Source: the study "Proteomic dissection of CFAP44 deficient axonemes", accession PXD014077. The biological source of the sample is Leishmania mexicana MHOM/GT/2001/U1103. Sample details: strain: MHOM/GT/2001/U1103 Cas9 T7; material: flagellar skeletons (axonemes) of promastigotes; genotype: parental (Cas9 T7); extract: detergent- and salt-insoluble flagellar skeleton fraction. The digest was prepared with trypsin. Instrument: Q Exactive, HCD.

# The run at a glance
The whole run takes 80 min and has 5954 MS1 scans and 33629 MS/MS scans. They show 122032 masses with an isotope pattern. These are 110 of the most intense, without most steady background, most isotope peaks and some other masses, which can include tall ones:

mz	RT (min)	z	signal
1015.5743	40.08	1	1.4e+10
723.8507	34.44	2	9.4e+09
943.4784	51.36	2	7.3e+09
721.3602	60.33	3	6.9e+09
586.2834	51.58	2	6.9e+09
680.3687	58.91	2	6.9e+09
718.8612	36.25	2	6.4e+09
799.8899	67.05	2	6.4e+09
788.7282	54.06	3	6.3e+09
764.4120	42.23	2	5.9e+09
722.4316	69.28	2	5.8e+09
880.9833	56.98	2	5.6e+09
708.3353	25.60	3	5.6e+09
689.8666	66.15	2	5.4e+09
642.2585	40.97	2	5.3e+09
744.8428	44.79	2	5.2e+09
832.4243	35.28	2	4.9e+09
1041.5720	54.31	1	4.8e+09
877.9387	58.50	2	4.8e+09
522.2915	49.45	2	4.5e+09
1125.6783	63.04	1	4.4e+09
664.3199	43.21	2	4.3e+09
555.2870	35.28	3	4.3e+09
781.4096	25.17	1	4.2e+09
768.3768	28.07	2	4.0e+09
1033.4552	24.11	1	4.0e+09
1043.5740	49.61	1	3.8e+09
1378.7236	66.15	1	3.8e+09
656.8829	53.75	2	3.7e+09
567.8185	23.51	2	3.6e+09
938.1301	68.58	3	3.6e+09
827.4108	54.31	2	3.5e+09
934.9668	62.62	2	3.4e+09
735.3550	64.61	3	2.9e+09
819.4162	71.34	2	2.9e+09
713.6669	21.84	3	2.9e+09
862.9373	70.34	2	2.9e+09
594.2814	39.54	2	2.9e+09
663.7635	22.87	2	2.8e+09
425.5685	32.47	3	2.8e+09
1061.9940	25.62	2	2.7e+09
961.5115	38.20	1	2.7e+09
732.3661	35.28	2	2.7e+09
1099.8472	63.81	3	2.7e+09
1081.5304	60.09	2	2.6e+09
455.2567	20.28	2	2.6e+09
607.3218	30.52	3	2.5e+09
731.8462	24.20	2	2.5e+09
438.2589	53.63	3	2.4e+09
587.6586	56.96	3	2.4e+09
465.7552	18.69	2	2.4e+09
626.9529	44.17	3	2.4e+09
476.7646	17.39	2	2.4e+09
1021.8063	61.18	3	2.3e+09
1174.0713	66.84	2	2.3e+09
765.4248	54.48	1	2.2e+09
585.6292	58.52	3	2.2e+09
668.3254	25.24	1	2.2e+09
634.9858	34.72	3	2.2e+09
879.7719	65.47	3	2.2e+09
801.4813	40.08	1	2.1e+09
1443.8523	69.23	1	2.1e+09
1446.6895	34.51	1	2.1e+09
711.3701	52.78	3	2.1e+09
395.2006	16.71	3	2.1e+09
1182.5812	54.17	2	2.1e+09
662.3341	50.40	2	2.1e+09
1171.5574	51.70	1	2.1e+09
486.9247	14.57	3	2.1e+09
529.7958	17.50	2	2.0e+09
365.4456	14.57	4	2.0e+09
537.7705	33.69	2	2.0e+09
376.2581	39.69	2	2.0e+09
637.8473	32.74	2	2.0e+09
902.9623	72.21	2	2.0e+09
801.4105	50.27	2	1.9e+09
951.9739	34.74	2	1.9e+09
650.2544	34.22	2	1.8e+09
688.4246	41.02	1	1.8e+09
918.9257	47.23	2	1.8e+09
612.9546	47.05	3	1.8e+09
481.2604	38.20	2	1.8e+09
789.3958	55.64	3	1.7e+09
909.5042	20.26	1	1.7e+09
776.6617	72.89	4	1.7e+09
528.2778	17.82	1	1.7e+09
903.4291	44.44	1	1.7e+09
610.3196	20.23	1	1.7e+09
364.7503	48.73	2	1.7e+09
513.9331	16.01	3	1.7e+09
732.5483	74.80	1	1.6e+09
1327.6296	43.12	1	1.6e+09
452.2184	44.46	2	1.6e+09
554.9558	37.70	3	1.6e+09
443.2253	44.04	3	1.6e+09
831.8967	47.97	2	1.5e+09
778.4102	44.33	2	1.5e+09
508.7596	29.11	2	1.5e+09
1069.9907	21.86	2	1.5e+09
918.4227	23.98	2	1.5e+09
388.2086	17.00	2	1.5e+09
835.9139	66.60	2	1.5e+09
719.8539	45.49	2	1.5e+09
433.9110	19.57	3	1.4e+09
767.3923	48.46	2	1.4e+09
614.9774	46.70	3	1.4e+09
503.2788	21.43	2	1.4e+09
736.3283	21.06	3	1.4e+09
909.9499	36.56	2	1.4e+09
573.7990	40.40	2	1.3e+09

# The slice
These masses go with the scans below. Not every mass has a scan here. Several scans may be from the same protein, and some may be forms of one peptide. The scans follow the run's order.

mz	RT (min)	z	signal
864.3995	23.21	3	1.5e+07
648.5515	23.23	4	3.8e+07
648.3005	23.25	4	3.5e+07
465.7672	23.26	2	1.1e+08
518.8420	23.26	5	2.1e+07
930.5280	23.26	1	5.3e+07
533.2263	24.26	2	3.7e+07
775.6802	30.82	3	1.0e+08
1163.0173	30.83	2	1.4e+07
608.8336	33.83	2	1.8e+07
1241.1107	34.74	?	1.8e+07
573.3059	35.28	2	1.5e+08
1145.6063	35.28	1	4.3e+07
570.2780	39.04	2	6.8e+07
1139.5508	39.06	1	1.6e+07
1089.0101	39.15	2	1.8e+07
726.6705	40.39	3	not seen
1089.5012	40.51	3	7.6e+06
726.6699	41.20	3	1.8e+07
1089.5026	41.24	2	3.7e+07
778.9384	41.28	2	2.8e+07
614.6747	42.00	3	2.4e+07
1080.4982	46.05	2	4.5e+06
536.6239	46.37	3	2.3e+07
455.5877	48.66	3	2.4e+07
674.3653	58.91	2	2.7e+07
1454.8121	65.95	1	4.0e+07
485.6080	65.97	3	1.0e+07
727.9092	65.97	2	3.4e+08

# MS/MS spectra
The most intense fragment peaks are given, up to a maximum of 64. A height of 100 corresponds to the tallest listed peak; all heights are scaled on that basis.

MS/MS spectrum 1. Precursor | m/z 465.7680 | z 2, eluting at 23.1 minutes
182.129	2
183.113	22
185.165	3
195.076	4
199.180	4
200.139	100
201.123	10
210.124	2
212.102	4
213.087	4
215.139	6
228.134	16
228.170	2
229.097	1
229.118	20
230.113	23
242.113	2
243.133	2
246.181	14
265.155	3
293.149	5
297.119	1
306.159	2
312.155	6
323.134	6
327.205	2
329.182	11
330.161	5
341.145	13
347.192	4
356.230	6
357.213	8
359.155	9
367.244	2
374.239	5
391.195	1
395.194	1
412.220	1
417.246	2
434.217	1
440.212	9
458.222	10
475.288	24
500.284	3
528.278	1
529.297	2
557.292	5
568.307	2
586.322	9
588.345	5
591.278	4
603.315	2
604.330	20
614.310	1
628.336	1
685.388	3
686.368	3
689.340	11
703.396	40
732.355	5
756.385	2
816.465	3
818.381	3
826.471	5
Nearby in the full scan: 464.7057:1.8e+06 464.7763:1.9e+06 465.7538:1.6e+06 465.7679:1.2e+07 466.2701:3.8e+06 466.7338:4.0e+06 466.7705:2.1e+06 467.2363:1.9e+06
Peak labels:
mz,ion
200.139,a2
703.396,y6
475.288,y4
230.113,TQ internal
604.330,y5
229.118,VE internal
228.134,b2
246.181,y2
341.145,ETQ-H2O internal
329.182,TQV internal
458.222,VETQ internal
201.123,VE-CO internal
586.322,y5-H2O
359.155,ETQ internal
357.213,y3-NH3
356.230,y3-H2O
374.239,y3
557.292,b5
212.102,TQ-H2O internal
685.388,y6-H2O
686.368,y6-NH3
228.170,y2-H2O
327.205,b3
529.297,a5
210.124,b2-H2O
Shortlist:
#1 NIVETQVK	0.99
Protein: Uncharacterized protein (LMXM_08_0960, E9AMH0)

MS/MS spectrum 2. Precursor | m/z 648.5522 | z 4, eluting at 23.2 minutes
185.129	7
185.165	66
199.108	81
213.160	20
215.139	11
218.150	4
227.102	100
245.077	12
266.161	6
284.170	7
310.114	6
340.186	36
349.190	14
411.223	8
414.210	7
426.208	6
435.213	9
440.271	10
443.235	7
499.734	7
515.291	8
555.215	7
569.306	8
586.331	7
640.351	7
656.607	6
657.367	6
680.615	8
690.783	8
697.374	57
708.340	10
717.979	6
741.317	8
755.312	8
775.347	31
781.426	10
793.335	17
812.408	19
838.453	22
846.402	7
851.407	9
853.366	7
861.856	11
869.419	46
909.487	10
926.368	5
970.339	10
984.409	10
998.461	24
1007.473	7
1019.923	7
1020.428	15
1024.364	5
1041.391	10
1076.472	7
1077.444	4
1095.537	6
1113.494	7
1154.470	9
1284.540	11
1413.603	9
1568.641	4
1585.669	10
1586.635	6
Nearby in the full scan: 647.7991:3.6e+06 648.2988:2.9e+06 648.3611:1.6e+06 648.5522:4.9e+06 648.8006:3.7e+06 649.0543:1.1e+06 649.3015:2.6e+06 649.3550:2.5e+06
Peak labels:
mz,ion
227.102,PE internal
199.108,PE-CO internal
185.165,a2
697.374,y6
869.419,y8
340.186,y6-H2O++
998.461,y9
213.160,b2
812.408,y7
793.335,y15++
1020.428,y20++ M+1
349.190,y6++
245.077,DE internal
1284.540,y12
861.856,y16++
1585.669,y15
440.271,y3
984.409,y19++
1413.603,y13
851.407,y8-H2O
435.213,y8++
569.306,y4
411.223,PELA internal
284.170,y2
1019.923,y20++
414.210,GAER internal
1113.494,y10
185.129,LA internal
1076.472,y21++
499.734,y9++
640.351,y5
426.208,y8-H2O++
310.114,HGD internal
266.161,y2-H2O
656.607,y19+++
717.979,y21+++
1568.641,y15-NH3
Shortlist:
#1 IVPELAGSTHGDEGNDEGDGAERHK isolated at M+1	0.99
Protein: Uncharacterized protein (LMXM_08_0960, E9AMH0)

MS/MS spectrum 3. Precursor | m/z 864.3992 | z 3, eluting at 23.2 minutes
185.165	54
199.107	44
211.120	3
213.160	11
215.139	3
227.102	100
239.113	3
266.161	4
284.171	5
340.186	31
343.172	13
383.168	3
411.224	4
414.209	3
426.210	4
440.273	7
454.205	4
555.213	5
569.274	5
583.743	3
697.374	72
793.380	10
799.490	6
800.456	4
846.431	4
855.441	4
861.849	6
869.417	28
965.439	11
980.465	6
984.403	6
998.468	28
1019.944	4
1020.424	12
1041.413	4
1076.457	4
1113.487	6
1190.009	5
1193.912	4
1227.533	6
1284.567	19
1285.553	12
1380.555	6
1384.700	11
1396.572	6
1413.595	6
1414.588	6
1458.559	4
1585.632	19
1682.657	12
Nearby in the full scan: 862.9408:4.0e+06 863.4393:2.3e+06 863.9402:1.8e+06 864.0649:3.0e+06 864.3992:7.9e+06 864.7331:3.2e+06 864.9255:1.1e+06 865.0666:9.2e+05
Peak labels:
mz,ion
227.102,PE internal
697.374,y6
185.165,a2
199.107,PE-CO internal
340.186,y6-H2O++
869.417,y8
998.468,y9
1284.567,y12
1585.632,y15
213.160,b2
440.273,y3
861.849,y16++
1396.572,y13-NH3
1414.588,y13 M+1
1413.595,y13
1113.487,y10
980.465,y9-H2O
1227.533,y11
984.403,y19++
284.171,y2
1076.457,y21++
426.210,y8-H2O++
266.161,y2-H2O
411.224,PELA internal
383.168,GSTH internal
239.113,TH internal
414.209,GAER internal
211.120,TH-CO internal
Shortlist:
#1 IVPELAGSTHGDEGNDEGDGAERHK isolated at M+1	0.99
Protein: Uncharacterized protein (LMXM_08_0960, E9AMH0)

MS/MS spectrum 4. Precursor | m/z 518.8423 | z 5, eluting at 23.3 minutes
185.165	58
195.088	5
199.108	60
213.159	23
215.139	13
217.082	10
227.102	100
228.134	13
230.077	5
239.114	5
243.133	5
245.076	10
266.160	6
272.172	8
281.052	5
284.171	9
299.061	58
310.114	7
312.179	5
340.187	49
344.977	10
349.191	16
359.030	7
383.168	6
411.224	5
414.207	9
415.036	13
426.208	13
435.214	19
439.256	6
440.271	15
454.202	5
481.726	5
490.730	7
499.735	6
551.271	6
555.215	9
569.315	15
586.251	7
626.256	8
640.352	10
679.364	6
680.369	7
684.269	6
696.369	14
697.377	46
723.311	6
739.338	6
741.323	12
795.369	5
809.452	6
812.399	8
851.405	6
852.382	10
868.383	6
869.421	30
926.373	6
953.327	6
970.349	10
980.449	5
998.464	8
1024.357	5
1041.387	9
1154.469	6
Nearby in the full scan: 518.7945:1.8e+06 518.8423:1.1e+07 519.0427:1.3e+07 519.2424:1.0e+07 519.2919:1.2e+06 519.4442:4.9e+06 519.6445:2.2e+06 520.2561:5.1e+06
Peak labels:
mz,ion
227.102,PE internal
199.108,PE-CO internal
185.165,a2
340.187,y6-H2O++
697.377,y6
869.421,y8
213.159,b2
435.214,y8++
349.191,y6++
569.315,y4
440.271,y3
215.139,EL-CO internal
426.208,y8-H2O++
640.352,y5
245.076,DE internal
217.082,DE-CO internal
284.171,y2
414.207,GAER internal
812.399,y7
998.464,y9
490.730,y9-H2O++
310.114,HGD internal
499.735,y9++
679.364,y6-H2O
383.168,GSTH internal
851.405,y8-H2O
266.160,y2-H2O
439.256,b4
980.449,y9-H2O
795.369,y7-NH3
411.224,PELA internal
243.133,EL internal
239.114,TH internal
230.077,ND internal
195.088,HG internal
Shortlist:
#1 IVPELAGSTHGDEGNDEGDGAERHK	0.90
Protein: Uncharacterized protein (LMXM_08_0960, E9AMH0)

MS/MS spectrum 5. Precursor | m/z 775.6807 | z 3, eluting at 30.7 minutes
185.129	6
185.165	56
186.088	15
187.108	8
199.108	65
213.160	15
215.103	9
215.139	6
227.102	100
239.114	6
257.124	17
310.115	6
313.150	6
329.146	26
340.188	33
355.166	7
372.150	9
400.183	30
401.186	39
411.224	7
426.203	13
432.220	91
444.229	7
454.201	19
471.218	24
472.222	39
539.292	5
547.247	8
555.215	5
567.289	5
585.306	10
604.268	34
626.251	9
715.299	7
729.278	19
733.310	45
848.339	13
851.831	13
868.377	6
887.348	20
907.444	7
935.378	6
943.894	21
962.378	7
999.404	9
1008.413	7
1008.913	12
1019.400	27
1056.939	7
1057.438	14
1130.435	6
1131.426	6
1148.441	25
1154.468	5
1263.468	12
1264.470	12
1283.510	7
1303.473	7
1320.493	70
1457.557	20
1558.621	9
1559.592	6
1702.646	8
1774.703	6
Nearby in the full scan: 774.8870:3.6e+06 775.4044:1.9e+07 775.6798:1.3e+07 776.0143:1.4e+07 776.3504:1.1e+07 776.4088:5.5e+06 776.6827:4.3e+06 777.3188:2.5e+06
Against scan 4, this peptide measures about 265.15 Da lighter. Shared peaks include scan 4's b2. Moved by the same mass: scan 4's y6 to 432.220 (y4 here), y7 to 547.247 (y5 here), y8 to 604.268 (y6 here), y9 to 733.310 (y7 here).
Peak labels:
mz,ion
227.102,PE internal
432.220,y4
1320.493,y13
199.108,PE-CO internal
185.165,a2
733.310,y7
604.268,y6
340.188,PEL internal
1019.400,y10
1148.441,y11
943.894,y19++
887.348,y18++
1457.557,y14
729.278,y14++
213.160,b2
1057.438,y21++ M+1
848.339,y8
851.831,y17++
1264.470,y12 M+1
1008.913,y20++ M+1
1263.468,y12
999.404,y20-H2O++
547.247,y5
1702.646,y17
1056.939,y21++
715.299,y7-H2O
1303.473,y13-NH3
1008.413,y20++
411.224,PELA internal
962.378,y9
185.129,LA internal
310.115,HGD internal
239.114,TH internal
935.378,y19-NH3++
1131.426,y11-NH3
1130.435,y11-H2O
Shortlist:
#1 IVPELAGSTHGDEGNDEGDGAER	0.99
Protein: Uncharacterized protein (LMXM_08_0960, E9AMH0)

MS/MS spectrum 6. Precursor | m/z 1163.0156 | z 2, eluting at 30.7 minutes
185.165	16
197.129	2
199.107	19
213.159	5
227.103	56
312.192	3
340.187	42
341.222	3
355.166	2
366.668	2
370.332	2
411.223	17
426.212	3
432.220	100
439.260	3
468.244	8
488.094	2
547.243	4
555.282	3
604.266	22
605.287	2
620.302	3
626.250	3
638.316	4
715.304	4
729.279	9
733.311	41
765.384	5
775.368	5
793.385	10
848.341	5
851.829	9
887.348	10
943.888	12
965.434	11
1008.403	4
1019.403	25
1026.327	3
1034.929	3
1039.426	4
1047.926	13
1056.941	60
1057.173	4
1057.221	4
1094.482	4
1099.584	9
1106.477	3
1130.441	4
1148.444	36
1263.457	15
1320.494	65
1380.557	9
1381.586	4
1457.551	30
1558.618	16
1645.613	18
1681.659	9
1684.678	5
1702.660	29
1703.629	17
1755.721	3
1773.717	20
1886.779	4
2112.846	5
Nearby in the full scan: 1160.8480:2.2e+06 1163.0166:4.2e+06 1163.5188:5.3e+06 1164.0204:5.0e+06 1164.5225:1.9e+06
Same neutral mass as scan 5, at another charge and at about the same time. Recurring here: that scan's y14, y14++, y17, y17++, y18++, y19++, y20++ and y21++.
Peak labels:
mz,ion
432.220,y4
1320.494,y13
1056.941,y21++
227.103,PE internal
340.187,PEL internal
733.311,y7
1148.444,y11
1457.551,y14
1702.660,y17
1019.403,y10
604.266,y6
1773.717,y18
199.107,PE-CO internal
1645.613,y16
411.223,PELA internal
185.165,a2
1558.618,y15
1263.457,y12
1047.926,y21-H2O++
943.888,y19++
887.348,y18++
851.829,y17++
729.279,y14++
468.244,PELAG internal
2112.846,y21
213.159,b2
848.341,y8
715.304,y7-H2O
1130.441,y11-H2O
1886.779,y19
1008.403,y20++
547.243,y5
439.260,b4
1106.477,y22++
197.129,VP internal
Shortlist:
#1 IVPELAGSTHGDEGNDEGDGAER	0.99
Protein: Uncharacterized protein (LMXM_08_0960, E9AMH0)

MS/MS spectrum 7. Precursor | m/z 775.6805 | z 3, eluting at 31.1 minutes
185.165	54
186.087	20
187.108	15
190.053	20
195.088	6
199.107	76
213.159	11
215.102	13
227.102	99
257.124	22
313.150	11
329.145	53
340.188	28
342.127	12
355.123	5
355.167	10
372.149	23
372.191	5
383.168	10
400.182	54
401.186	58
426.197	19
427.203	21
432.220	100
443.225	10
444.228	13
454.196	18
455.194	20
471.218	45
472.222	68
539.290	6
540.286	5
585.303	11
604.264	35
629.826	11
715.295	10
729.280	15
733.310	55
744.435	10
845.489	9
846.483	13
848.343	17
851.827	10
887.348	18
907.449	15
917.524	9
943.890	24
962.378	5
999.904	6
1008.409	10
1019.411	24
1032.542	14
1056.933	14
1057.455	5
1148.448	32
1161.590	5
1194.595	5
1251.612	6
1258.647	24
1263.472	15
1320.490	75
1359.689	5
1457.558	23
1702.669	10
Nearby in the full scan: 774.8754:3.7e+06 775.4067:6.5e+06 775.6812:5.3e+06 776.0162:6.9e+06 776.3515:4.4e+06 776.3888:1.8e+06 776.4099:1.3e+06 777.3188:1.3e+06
Same precursor as scan 5 and at about the same time. Recurring here: scan 5's y14, y14++, y17, y17++, y18++, y19++, y20++ and y21++.
Peak labels:
mz,ion
432.220,y4
1320.490,y13
733.310,y7
185.165,a2
604.264,y6
1148.448,y11
340.188,PEL internal
1019.411,y10
943.890,y19++
1457.558,y14
887.348,y18++
848.343,y8
729.280,y14++
1263.472,y12
1056.933,y21++
213.159,b2
851.827,y17++
1702.669,y17
715.295,y7-H2O
1008.409,y20++
383.168,GSTH internal
999.904,y20-NH3++
962.378,y9
Shortlist:
#1 IVPELAGSTHGDEGNDEGDGAER	0.99
Protein: Uncharacterized protein (LMXM_08_0960, E9AMH0)

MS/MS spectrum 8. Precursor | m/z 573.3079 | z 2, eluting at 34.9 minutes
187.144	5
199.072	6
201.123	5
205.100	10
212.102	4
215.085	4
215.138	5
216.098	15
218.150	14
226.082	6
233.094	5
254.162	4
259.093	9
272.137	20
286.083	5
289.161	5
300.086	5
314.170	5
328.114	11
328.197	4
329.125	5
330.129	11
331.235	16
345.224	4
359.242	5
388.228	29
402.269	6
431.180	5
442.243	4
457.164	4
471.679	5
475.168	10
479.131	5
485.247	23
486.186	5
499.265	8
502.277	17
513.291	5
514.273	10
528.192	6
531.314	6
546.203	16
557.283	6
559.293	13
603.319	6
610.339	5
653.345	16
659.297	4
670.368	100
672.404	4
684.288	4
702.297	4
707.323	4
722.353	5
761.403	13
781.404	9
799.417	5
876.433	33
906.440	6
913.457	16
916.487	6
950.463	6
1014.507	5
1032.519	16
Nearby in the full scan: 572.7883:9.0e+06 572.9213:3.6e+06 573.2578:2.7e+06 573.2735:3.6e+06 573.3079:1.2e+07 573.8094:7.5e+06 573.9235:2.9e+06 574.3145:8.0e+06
Peak labels:
mz,ion
876.433,y8
331.235,y3
1032.519,y10
218.150,y2
761.403,y7
402.269,y4
531.314,y5
201.123,y2-NH3
1014.507,y10-H2O
Shortlist:
#1 IGVDTEEALAK	0.99
Protein: Uncharacterized protein (LMXM_08_0960, E9AMH0)
Likely also present: MTNEPPMGLR (2+, m/z 573.28): b2 233.094, y3 345.224, y6 670.368, y7 799.417, y8 913.457

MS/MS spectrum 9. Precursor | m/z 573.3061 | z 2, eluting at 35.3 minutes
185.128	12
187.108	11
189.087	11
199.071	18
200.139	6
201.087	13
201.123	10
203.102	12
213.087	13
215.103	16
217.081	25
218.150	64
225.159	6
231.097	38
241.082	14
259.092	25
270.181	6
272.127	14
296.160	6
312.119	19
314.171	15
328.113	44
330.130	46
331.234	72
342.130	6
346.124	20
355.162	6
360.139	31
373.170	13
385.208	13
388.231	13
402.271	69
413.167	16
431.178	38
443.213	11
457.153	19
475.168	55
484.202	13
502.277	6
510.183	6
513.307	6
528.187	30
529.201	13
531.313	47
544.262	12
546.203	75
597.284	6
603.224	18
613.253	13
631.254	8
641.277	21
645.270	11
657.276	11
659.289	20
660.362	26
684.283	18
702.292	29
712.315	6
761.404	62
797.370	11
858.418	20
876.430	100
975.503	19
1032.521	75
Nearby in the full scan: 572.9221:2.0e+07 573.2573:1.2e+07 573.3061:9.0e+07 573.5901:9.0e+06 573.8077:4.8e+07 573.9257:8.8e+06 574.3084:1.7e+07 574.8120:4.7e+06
The same precursor as scan 8 and at about the same time. The peaks in common include scan 8's y2, y3, y4, y5, y7, y8 and y10.
Peak labels:
mz,ion
876.430,y8
1032.521,y10
331.234,y3
402.271,y4
218.150,y2
761.404,y7
475.168,DTEE internal
531.313,y5
330.130,EEA internal
328.113,DTE-H2O internal
431.178,TEEA internal
231.097,TE internal
360.139,TEE internal
660.362,y6
217.081,DT internal
259.092,EE internal
858.418,y8-H2O
346.124,DTE internal
312.119,EEA-H2O internal
975.503,y9
199.071,DT-H2O internal
215.103,VD internal
314.171,EAL internal
241.082,EE-H2O internal
201.087,EA internal
385.208,b4
213.087,TE-H2O internal
373.170,GVDT internal
203.102,TE-CO internal
185.128,AL internal
189.087,DT-CO internal
443.213,EEAL internal
187.108,VD-CO internal
797.370,b8-H2O
201.123,y2-NH3
200.139,y2-H2O
270.181,b3
597.284,b6-H2O
342.130,TEE-H2O internal
296.160,EAL-H2O internal
513.307,y5-H2O
Shortlist:
#1 IGVDTEEALAK	0.99
Protein: Uncharacterized protein (LMXM_08_0960, E9AMH0)

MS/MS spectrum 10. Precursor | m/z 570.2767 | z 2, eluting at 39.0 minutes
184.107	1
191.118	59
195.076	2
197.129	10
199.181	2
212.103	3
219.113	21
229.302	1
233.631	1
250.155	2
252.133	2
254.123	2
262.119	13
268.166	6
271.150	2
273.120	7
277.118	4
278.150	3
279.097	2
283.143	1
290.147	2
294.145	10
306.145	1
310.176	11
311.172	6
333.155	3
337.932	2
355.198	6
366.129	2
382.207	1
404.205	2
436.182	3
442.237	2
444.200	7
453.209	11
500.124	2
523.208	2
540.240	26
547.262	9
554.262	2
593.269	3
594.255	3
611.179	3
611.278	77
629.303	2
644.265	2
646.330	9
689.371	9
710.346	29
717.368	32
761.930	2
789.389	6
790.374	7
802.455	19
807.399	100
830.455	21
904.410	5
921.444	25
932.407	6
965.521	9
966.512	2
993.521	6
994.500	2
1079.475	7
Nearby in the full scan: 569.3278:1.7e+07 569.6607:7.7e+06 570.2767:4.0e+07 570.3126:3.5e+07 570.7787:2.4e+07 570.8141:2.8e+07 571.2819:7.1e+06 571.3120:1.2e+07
Peak labels:
mz,ion
807.399,y7
611.278,y5
191.118,a2
710.346,y6
540.240,y4
921.444,y8
219.113,b2
262.119,FN internal
453.209,y3
197.129,PV internal
273.120,y2-NH3
790.374,y7-NH3
311.172,NPV internal
355.198,PVAS internal
268.166,PVA internal
789.389,y7-H2O
904.410,y8-NH3
594.255,y5-NH3
333.155,b3
436.182,y3-NH3
212.103,NP internal
593.269,y5-H2O
290.147,y2
404.205,y7++
279.097,YD internal
366.129,SYD internal
184.107,NP-CO internal
306.145,y5++
382.207,NPVA internal
Shortlist:
#1 AFNPVASYDR	0.99
Protein: Uncharacterized protein (LMXM_08_0960, E9AMH0)
Likely also present: NRFEVALYK (2+, m/z 570.31): b2 271.150, y2 310.176, b4 547.262, b5 646.330, b6 717.368, b7 830.455, b8 993.521

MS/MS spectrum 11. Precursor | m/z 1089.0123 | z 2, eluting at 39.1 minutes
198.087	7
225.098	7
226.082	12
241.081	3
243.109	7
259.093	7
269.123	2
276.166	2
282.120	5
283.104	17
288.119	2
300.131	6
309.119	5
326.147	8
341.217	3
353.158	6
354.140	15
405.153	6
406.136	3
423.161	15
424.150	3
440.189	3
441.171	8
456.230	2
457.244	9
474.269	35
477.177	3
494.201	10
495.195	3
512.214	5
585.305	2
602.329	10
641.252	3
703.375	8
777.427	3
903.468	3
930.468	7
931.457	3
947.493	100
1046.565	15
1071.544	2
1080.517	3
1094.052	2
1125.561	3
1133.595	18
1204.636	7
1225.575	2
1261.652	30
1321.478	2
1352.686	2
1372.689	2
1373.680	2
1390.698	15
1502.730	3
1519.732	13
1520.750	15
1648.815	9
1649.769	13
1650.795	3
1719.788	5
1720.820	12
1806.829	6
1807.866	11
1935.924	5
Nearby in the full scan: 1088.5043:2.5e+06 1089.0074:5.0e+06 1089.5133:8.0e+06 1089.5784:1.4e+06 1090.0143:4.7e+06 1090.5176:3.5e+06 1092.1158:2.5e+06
Peak labels:
mz,ion
947.493,y8
474.269,y4
1261.652,y12
1133.595,y10
283.104,b3-NH3
354.140,b4-NH3
1046.565,y9
1390.698,y13
1519.732,y14
226.082,b2-NH3
602.329,y5
457.244,y4-NH3
441.171,b5-NH3
703.375,y6
259.093,EE internal
1204.636,y11
930.468,y8-NH3
243.109,b2
225.098,b2-H2O
300.131,b3
353.158,b4-H2O
512.214,b6-NH3
282.120,b3-H2O
241.081,EE-H2O internal
641.252,b7-NH3
440.189,b5-H2O
1502.730,y14-NH3
288.119,SAE internal
585.305,y5-NH3
1373.680,y13-NH3
1372.689,y13-H2O
276.166,y2
Shortlist:
#1 QNGASAEEEGASVPFTQPTTR	0.99
Protein: Uncharacterized protein (LMXM_08_0960, E9AMH0)

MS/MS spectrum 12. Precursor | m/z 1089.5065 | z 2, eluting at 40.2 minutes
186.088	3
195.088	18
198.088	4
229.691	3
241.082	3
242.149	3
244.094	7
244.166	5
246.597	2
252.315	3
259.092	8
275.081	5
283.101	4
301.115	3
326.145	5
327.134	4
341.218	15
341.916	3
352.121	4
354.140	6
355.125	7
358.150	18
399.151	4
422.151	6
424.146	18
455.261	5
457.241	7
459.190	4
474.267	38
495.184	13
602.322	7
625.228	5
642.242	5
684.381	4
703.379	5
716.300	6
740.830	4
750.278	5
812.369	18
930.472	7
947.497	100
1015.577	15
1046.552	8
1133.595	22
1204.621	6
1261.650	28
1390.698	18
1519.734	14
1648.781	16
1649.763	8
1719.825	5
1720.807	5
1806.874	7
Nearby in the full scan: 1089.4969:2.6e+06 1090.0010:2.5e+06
Relative to scan 11, the neutral mass is about 0.99 Da heavier. The peaks in common include scan 11's y6, y8, y9, y10, y11, y12, y13 and y14. Moved by the same mass: scan 11's b2 to 244.094, b3 to 301.115.
Peak labels:
mz,ion
947.497,y8
474.267,y4
1261.650,y12
1133.595,y10
1390.698,y13
1648.781,y15
1519.734,y14
259.092,EE internal
1046.552,y9
930.472,y8-NH3
1806.874,y17
602.322,y5
457.241,y4-NH3
355.125,b4-NH3
244.094,b2
1204.621,y11
354.140,b4-H2O
1719.825,y16
642.242,b7-NH3
703.379,y6
283.101,b3-H2O
459.190,b5
241.082,EE-H2O internal
301.115,b3
Shortlist:
#1 QN(+0.98)GASAEEEGASVPFTQPTTR	0.90
#2 Q(+0.98)NGASAEEEGASVPFTQPTTR	0.10
The doubt is over which residue is modified.
Protein: Uncharacterized protein (LMXM_08_0960, E9AMH0)

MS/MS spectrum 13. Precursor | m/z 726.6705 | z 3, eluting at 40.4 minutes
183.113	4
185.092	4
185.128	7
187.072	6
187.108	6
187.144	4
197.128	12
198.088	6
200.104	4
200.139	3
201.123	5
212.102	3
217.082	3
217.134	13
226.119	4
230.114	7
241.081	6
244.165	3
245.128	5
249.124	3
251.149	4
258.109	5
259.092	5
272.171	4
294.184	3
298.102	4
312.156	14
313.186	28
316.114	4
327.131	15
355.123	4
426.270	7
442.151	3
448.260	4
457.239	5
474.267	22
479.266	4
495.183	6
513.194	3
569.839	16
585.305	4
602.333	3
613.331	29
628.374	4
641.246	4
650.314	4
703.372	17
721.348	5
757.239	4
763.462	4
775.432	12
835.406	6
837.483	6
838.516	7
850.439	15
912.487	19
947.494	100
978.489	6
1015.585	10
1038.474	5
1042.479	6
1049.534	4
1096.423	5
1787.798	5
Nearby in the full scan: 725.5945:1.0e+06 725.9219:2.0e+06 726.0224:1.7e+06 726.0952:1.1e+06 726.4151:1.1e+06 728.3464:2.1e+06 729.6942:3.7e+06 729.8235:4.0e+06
The same neutral mass as scan 12, at another charge and at about the same time. Recurring here: that scan's y4, y5, y6 and y8.
Peak labels:
mz,ion
947.494,y8
474.267,y4
703.372,y6
850.439,y7
230.114,ASA internal
258.109,EGA internal
457.239,y4-NH3
585.305,y5-NH3
641.246,b7-H2O
298.102,EEG-H2O internal
316.114,EEG internal
355.123,b4-NH3
513.194,b6-NH3
602.333,y5
212.102,ASA-H2O internal
442.151,b5-NH3
Shortlist:
#1 QN(+0.98)GASAEEEGASVPFTQPTTR	0.90
Protein: Uncharacterized protein (LMXM_08_0960, E9AMH0)

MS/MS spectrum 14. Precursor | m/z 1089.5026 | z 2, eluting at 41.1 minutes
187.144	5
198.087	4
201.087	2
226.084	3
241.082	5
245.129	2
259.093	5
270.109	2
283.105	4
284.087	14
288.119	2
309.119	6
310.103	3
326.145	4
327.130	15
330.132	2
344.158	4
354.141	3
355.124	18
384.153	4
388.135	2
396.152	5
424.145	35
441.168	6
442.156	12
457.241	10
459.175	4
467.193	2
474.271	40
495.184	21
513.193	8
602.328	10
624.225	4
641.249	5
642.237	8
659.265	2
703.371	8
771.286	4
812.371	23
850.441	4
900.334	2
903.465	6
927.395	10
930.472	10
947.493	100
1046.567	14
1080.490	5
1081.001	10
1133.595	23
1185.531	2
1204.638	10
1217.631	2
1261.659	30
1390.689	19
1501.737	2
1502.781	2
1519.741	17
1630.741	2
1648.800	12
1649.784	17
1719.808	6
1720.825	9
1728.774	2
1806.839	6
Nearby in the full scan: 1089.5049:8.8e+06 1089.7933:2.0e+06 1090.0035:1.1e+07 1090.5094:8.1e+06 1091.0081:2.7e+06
The same neutral mass as scan 13, at another charge. Recurring here: that scan's y4, y5, y6, y7 and y8.
Peak labels:
mz,ion
947.493,y8
474.271,y4
1261.659,y12
1133.595,y10
1390.689,y13
355.124,b4-NH3
1519.741,y14
1046.567,y9
284.087,b3-NH3
442.156,b5-NH3
1648.800,y15
1081.001,precursor-NH3++
457.241,y4-NH3
602.328,y5
930.472,y8-NH3
1204.638,y11
1720.825,y16 M+1
642.237,b7-NH3
703.371,y6
513.193,b6-NH3
441.168,b5-H2O
1719.808,y16
1806.839,y17
241.082,EE-H2O internal
1080.490,precursor-H2O++
641.249,b7-H2O
259.093,EE internal
459.175,b5
771.286,b8-NH3
283.105,b3-H2O
850.441,y7
226.084,b2-H2O
354.141,b4-H2O
245.129,PF internal
388.135,EEE internal
201.087,AE internal
288.119,SAE internal
330.132,AEE internal
900.334,b9-NH3
659.265,b7
1630.741,y15-H2O
270.109,SAE-H2O internal
1501.737,y14-H2O
Shortlist:
#1 QN(+0.98)GASAEEEGASVPFTQPTTR	0.99
Protein: Uncharacterized protein (LMXM_08_0960, E9AMH0)

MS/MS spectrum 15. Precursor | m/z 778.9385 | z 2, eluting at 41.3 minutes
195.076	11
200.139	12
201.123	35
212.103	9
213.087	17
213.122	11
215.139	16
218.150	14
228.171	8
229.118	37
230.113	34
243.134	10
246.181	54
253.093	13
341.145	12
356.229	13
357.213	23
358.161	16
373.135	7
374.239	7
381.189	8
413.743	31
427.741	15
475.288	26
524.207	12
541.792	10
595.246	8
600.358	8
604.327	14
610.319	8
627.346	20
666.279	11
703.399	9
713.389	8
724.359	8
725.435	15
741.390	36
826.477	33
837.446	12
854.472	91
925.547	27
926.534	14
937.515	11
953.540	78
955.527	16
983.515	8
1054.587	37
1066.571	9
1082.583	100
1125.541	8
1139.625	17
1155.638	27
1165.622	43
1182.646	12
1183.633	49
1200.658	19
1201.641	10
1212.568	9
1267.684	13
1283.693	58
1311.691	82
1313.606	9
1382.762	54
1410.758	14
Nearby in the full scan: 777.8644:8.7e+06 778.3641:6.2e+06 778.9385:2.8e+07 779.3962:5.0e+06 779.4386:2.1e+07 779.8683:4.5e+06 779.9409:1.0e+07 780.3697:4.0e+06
Compared with scan 1, the neutral mass is about 626.34 Da heavier. Shared peaks include scan 1's y2, y3, y4, y5 and y6. Shifted by that mass: scan 1's b2 to 854.472 (b7 here), b3 to 953.540 (b8 here), b5 to 1183.633 (b10 here).
Peak labels:
mz,ion
1082.583,b9
854.472,b7
1311.691,b11
953.540,b8
1283.693,a11
1382.762,a12
246.181,y2
1183.633,b10
1165.622,b10-H2O
229.118,b2
1054.587,a9
741.390,b6
201.123,a2
230.113,TQ internal
826.477,a7
925.547,a8
1155.638,a10
475.288,y4
357.213,y3-NH3
627.346,b5
358.161,b3
215.139,EL-CO internal
427.741,b7++
604.327,y5
1410.758,b12
356.229,y3-H2O
837.446,b7-NH3
243.134,EL internal
541.792,b9++
703.399,y6
212.103,TQ-H2O internal
600.358,y10++
713.389,a6
610.319,b5-NH3
724.359,b6-NH3
228.171,y2-H2O
374.239,y3
Shortlist:
#1 VEELRNIVETQVK	0.99
Protein: Uncharacterized protein (LMXM_08_0960, E9AMH0)

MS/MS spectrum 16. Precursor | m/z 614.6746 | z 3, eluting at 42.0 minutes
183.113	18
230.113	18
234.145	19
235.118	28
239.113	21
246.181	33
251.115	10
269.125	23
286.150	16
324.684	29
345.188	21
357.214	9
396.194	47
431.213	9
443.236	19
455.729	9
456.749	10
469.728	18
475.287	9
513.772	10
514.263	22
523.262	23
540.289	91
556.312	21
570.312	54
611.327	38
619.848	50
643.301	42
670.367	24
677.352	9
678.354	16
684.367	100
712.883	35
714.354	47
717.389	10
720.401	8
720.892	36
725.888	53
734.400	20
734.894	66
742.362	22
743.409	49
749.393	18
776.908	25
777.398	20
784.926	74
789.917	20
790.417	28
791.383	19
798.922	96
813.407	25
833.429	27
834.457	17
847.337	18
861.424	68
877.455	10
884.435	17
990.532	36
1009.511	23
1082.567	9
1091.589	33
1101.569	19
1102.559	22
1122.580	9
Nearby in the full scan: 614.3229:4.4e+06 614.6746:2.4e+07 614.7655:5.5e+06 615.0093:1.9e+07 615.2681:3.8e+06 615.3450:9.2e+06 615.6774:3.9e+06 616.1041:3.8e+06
Relative to scan 15, the neutral mass is about 285.14 Da heavier. The peaks in common include that scan's y2 and y4. Moved by the same mass, divided by the ion's charge: scan 15's b2 to 514.263 (b4 here), b3 to 643.301 (b5 here), b7++ to 570.312 (b9++ here), b9++ to 684.367 (b11++ here).
Peak labels:
mz,ion
684.367,b11++
798.922,b13++
734.894,b12++
570.312,b9++
725.888,b12-H2O++
619.848,b10++
643.301,b5
611.327,b10-NH3++
720.892,y12-NH3++
246.181,y2
790.417,b13-NH3++
269.125,b2-NH3
1009.511,b8-NH3
514.263,b4
789.917,b13-H2O++
230.113,TQ internal
286.150,b2
513.772,b8++
456.749,b7++
357.214,y3-NH3
475.287,y4
1122.580,b9-NH3
720.401,y12-H2O++
Shortlist:
#1 ERVEELRNIVETQVK	0.99
Protein: Uncharacterized protein (LMXM_08_0960, E9AMH0)

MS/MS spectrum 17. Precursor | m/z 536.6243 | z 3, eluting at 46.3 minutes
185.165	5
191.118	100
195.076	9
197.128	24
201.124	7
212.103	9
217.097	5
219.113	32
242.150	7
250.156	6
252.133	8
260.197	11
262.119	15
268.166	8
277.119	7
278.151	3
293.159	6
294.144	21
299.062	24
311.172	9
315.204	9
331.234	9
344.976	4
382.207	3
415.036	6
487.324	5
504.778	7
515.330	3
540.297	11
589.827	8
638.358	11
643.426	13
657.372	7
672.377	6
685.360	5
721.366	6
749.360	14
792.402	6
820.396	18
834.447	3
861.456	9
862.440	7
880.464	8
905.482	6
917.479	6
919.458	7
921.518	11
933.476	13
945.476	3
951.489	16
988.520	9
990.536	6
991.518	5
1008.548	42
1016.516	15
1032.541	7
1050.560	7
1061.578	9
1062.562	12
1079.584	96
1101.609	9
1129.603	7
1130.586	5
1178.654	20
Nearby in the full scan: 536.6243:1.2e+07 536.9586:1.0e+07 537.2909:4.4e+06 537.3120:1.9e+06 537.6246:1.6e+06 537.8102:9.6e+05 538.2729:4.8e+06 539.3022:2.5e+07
Relative to scan 10, the neutral mass is about 468.31 Da heavier. Recurring here: that scan's b2. Moved by the same mass, divided by the ion's charge: scan 10's y3 to 921.518 (y8 here), y4 to 1008.548 (y9 here), y5 to 1079.584 (y10 here), y5++ to 540.297 (y10++ here), y6 to 1178.654 (y11 here).
Peak labels:
mz,ion
191.118,a2
1079.584,y10
1008.548,y9
219.113,b2
197.128,PV internal
1178.654,y11
262.119,FN internal
643.426,y6
1062.562,y10-NH3
540.297,y10++
260.197,y2
638.358,y12++
921.518,y8
212.103,NP internal
311.172,NPV internal
331.234,y3
1061.578,y10-H2O
268.166,PVA internal
589.827,y11++
504.778,y9++
990.536,y9-H2O
487.324,y5
991.518,y9-NH3
382.207,NPVA internal
Shortlist:
#1 AFNPVASYDRGVALK	0.99
Protein: Uncharacterized protein (LMXM_08_0960, E9AMH0)

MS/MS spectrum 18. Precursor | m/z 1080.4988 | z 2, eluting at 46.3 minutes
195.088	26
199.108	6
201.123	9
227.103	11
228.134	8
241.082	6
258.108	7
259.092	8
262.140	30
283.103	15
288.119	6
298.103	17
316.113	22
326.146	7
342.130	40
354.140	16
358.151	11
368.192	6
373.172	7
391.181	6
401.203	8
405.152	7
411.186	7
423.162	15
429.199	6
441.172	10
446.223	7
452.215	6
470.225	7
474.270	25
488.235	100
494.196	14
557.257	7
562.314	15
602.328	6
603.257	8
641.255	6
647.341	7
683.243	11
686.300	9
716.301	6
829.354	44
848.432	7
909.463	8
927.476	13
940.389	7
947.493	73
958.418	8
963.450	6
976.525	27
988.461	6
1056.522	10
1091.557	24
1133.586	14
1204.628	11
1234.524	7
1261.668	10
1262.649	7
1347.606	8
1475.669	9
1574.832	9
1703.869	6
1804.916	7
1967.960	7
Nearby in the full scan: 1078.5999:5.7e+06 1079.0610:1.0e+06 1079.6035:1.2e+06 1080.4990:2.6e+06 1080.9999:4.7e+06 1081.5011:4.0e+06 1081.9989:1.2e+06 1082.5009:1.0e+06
Compared with scan 11, the neutral mass is about 17.03 Da lighter. Recurring here: scan 11's y4, y5, y8, y10, y11 and y12. Shifted by that mass: that scan's b3 to 283.103.
Peak labels:
mz,ion
947.493,y8
474.270,y4
316.113,EEG internal
298.103,EEG-H2O internal
354.140,b4
283.103,b3
423.162,b5-H2O
494.196,b6-H2O
1133.586,y10
1204.628,y11
1261.668,y12
441.172,b5
258.108,EGA internal
326.146,a4
288.119,SAE internal
602.328,y5
641.255,b7
Shortlist:
#1 (-17.03)-QNGASAEEEGASVPFTQPTTR	0.99
Protein: Uncharacterized protein (LMXM_08_0960, E9AMH0)

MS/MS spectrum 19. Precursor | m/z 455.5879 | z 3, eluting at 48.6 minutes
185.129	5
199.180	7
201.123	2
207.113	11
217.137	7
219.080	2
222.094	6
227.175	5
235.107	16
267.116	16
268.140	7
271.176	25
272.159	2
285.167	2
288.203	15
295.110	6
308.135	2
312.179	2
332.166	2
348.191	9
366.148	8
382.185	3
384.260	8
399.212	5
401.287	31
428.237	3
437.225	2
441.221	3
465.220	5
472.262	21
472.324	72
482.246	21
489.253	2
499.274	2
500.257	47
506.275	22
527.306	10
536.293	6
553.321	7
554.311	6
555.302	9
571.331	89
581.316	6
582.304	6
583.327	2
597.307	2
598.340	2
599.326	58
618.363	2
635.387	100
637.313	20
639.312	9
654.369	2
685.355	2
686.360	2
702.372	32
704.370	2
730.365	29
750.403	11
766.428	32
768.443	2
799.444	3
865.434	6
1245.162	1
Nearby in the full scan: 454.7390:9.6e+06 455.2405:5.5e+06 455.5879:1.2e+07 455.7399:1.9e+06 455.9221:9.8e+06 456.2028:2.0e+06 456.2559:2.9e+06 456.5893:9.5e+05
Peak labels:
mz,ion
635.387,y5
571.331,a6
472.324,y4
599.326,b6
500.257,b5
766.428,y6
702.372,a7
401.287,y3
730.365,b7
271.176,y2-NH3
472.262,a5
482.246,b5-H2O
267.116,MY-CO internal
235.107,YA internal
288.203,y2
207.113,YA-CO internal
348.191,YAL internal
366.148,MYA internal
384.260,y3-NH3
268.140,b2-NH3
199.180,LL-CO internal
582.304,b6-NH3
581.316,b6-H2O
295.110,MY internal
465.220,VMYA internal
185.129,AL internal
227.175,LL internal
399.212,b4
382.185,b4-NH3
285.167,b2
618.363,y5-NH3
332.166,TVM internal
201.123,TV internal
Shortlist:
#1 QRGGTVMYALLR	0.99
Protein: Uncharacterized protein (LMXM_08_0960, E9AMH0)
Likely also present: SALMSMIR (2+, m/z 454.74): b3 272.159, y4 506.275, y5 637.313, y6 750.403

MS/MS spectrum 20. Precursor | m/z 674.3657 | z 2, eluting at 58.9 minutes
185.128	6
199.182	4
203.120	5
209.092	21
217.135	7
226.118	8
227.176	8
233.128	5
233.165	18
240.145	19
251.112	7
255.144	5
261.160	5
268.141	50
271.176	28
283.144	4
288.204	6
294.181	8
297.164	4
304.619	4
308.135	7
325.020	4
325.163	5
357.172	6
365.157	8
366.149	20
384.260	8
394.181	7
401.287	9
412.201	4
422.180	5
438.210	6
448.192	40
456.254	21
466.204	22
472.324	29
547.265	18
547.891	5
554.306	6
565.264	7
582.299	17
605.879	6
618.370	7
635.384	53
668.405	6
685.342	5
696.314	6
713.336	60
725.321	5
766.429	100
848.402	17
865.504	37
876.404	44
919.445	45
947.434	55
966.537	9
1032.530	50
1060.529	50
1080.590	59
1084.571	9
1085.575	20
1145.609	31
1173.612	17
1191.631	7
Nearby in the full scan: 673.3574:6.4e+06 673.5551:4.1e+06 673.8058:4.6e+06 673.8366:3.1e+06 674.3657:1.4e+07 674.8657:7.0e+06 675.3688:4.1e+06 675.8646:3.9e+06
Compared with scan 19, the neutral mass is about 17.03 Da lighter. Recurring here: scan 19's y2, y3, y4, y5 and y6. Shifted by that mass: that scan's b2 to 268.141, b6 to 582.299, b7 to 713.336.
Peak labels:
mz,ion
766.429,y6
713.336,b7
1080.590,y10
947.434,b9
635.384,y5
1060.529,b10
268.141,b2
1032.530,a10
919.445,a9
876.404,b8
865.504,y7
1145.609,a11
472.324,y4
271.176,y2-NH3
466.204,b5-NH3
366.149,MYA internal
240.145,a2
1173.612,b11
582.299,b6
966.537,y8
401.287,y3
384.260,y3-NH3
227.176,LL internal
365.157,b4-NH3
618.370,y5-NH3
251.112,b2-NH3
565.264,b6-NH3
394.181,VMY internal
308.135,b3-NH3
185.128,AL internal
357.172,b7++
288.204,y2
696.314,b7-NH3
554.306,a6
685.342,a7
325.163,b3
199.182,LL-CO internal
283.144,b6-NH3++
297.164,a3
Shortlist:
#1 (-17.03)-QRGGTVMYALLR	0.99
Protein: Uncharacterized protein (LMXM_08_0960, E9AMH0)

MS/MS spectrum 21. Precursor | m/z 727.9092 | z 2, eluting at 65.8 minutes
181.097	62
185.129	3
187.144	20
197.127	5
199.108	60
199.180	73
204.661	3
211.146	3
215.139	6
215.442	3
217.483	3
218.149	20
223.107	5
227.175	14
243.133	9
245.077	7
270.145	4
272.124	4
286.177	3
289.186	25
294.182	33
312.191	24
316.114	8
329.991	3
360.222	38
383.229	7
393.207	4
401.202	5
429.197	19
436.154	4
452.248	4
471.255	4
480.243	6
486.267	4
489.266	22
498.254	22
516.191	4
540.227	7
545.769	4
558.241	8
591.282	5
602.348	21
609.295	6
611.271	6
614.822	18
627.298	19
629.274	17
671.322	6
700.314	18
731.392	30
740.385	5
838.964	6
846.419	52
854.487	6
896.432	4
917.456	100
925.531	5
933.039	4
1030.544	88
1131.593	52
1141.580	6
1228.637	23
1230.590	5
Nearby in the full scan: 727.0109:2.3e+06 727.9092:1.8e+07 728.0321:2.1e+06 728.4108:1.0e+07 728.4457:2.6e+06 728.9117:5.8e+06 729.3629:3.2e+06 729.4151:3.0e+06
Peak labels:
mz,ion
917.456,y9
1030.544,y10
199.180,a2
181.097,PT-H2O internal
199.108,PT internal
846.419,y8
1131.593,y11
360.222,y4
294.182,IPT-H2O internal
731.392,y7
289.186,y3
312.191,IPT internal
1228.637,y12
498.254,PTLAD internal
489.266,y5
602.348,y6
187.144,TL-CO internal
218.149,y2
429.197,LADE internal
627.298,PTLADE internal
614.822,y12++
227.175,b2
243.133,EI internal
316.114,ADE internal
383.229,PTLA internal
245.077,DE internal
215.139,TL internal
401.202,TLAD internal
197.127,TL-H2O internal
471.255,y5-H2O
272.124,EAA internal
286.177,TLA internal
185.129,LA internal
211.146,IP internal
Shortlist:
#1 LIPTLADEIEAAAK	0.99
Protein: Uncharacterized protein (LMXM_08_0960, E9AMH0)

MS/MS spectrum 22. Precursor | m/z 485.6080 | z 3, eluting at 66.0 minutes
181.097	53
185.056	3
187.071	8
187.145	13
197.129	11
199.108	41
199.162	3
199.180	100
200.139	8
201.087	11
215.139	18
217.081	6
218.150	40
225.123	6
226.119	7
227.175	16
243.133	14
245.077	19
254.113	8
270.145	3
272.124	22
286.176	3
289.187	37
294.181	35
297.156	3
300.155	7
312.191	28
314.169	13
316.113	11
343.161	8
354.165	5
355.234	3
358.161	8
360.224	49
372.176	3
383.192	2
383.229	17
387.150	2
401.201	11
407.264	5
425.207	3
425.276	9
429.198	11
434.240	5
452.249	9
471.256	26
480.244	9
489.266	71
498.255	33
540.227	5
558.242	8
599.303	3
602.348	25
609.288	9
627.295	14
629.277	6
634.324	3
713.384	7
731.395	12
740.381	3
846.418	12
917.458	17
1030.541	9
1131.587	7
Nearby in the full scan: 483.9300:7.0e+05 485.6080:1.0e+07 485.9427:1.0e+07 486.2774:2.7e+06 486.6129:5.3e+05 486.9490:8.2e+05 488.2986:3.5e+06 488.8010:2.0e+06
The same neutral mass as scan 21, in a different charge state and at about the same time. The peaks in common include that scan's y4, y5, y6, y7, y8, y9, y10 and y11.
Peak labels:
mz,ion
199.180,a2
489.266,y5
181.097,PT-H2O internal
360.224,y4
199.108,PT internal
218.150,y2
289.187,y3
294.181,IPT-H2O internal
498.255,PTLAD internal
312.191,IPT internal
471.256,y5-H2O
602.348,y6
272.124,EAA internal
245.077,DE internal
215.139,TL internal
917.458,y9
383.229,PTLA internal
227.175,b2
627.295,PTLADE internal
243.133,EI internal
314.169,IEA internal
187.145,TL-CO internal
731.395,y7
846.418,y8
316.113,ADE internal
197.129,TL-H2O internal
401.201,TLAD internal
429.198,LADE internal
201.087,EA internal
1030.541,y10
425.276,b4
187.071,AD internal
200.139,y2-H2O
254.113,EAA-H2O internal
358.161,DEI internal
343.161,EAAA internal
1131.587,y11
713.384,y7-H2O
300.155,LAD internal
225.123,EI-H2O internal
217.081,DE-CO internal
407.264,b4-H2O
354.165,EIE-H2O internal
286.176,TLA internal
372.176,EIE internal
Shortlist:
#1 LIPTLADEIEAAAK	0.99
Protein: Uncharacterized protein (LMXM_08_0960, E9AMH0)

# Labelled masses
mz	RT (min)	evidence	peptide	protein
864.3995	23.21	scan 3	IVPELAGSTHGDEGNDEGDGAERHK isolated at M+1	Uncharacterized protein (E9AMH0)
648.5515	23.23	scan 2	IVPELAGSTHGDEGNDEGDGAERHK isolated at M+1	Uncharacterized protein (E9AMH0)
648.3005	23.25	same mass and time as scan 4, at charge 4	IVPELAGSTHGDEGNDEGDGAERHK	Uncharacterized protein (E9AMH0)
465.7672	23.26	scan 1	NIVETQVK	Uncharacterized protein (E9AMH0)
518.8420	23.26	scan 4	IVPELAGSTHGDEGNDEGDGAERHK	Uncharacterized protein (E9AMH0)
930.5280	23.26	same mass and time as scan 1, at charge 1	NIVETQVK	Uncharacterized protein (E9AMH0)
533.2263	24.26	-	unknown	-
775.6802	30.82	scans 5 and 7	IVPELAGSTHGDEGNDEGDGAER	Uncharacterized protein (E9AMH0)
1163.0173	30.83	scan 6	IVPELAGSTHGDEGNDEGDGAER	Uncharacterized protein (E9AMH0)
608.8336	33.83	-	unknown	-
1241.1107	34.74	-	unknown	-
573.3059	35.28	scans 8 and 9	IGVDTEEALAK	Uncharacterized protein (E9AMH0)
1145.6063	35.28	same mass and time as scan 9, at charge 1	IGVDTEEALAK	Uncharacterized protein (E9AMH0)
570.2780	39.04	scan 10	AFNPVASYDR	Uncharacterized protein (E9AMH0)
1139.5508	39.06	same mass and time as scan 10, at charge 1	AFNPVASYDR	Uncharacterized protein (E9AMH0)
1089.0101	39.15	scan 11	QNGASAEEEGASVPFTQPTTR	Uncharacterized protein (E9AMH0)
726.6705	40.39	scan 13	QN(+0.98)GASAEEEGASVPFTQPTTR	Uncharacterized protein (E9AMH0)
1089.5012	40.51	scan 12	QN(+0.98)GASAEEEGASVPFTQPTTR (site uncertain)	Uncharacterized protein (E9AMH0)
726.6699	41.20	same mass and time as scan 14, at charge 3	QN(+0.98)GASAEEEGASVPFTQPTTR	Uncharacterized protein (E9AMH0)
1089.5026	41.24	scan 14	QN(+0.98)GASAEEEGASVPFTQPTTR	Uncharacterized protein (E9AMH0)
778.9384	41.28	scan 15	VEELRNIVETQVK	Uncharacterized protein (E9AMH0)
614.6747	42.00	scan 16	ERVEELRNIVETQVK	Uncharacterized protein (E9AMH0)
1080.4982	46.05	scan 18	(-17.03)-QNGASAEEEGASVPFTQPTTR	Uncharacterized protein (E9AMH0)
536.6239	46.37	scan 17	AFNPVASYDRGVALK	Uncharacterized protein (E9AMH0)
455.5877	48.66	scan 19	QRGGTVMYALLR	Uncharacterized protein (E9AMH0)
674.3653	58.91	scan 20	(-17.03)-QRGGTVMYALLR	Uncharacterized protein (E9AMH0)
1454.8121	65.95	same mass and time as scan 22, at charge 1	LIPTLADEIEAAAK	Uncharacterized protein (E9AMH0)
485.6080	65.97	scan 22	LIPTLADEIEAAAK	Uncharacterized protein (E9AMH0)
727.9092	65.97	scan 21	LIPTLADEIEAAAK	Uncharacterized protein (E9AMH0)

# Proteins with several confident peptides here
- Scans 1, 2, 3, 4, 5, 6, 7, 8, 9, 10, 11, 12, 13, 14, 15, 16, 17, 18, 19, 20, 21 and 22: 11 peptides of Uncharacterized protein (LMXM_08_0960, E9AMH0). These scans cover residues 296-310, 314-359, 412-425, 428-454 and 520-530 of its 565 residues.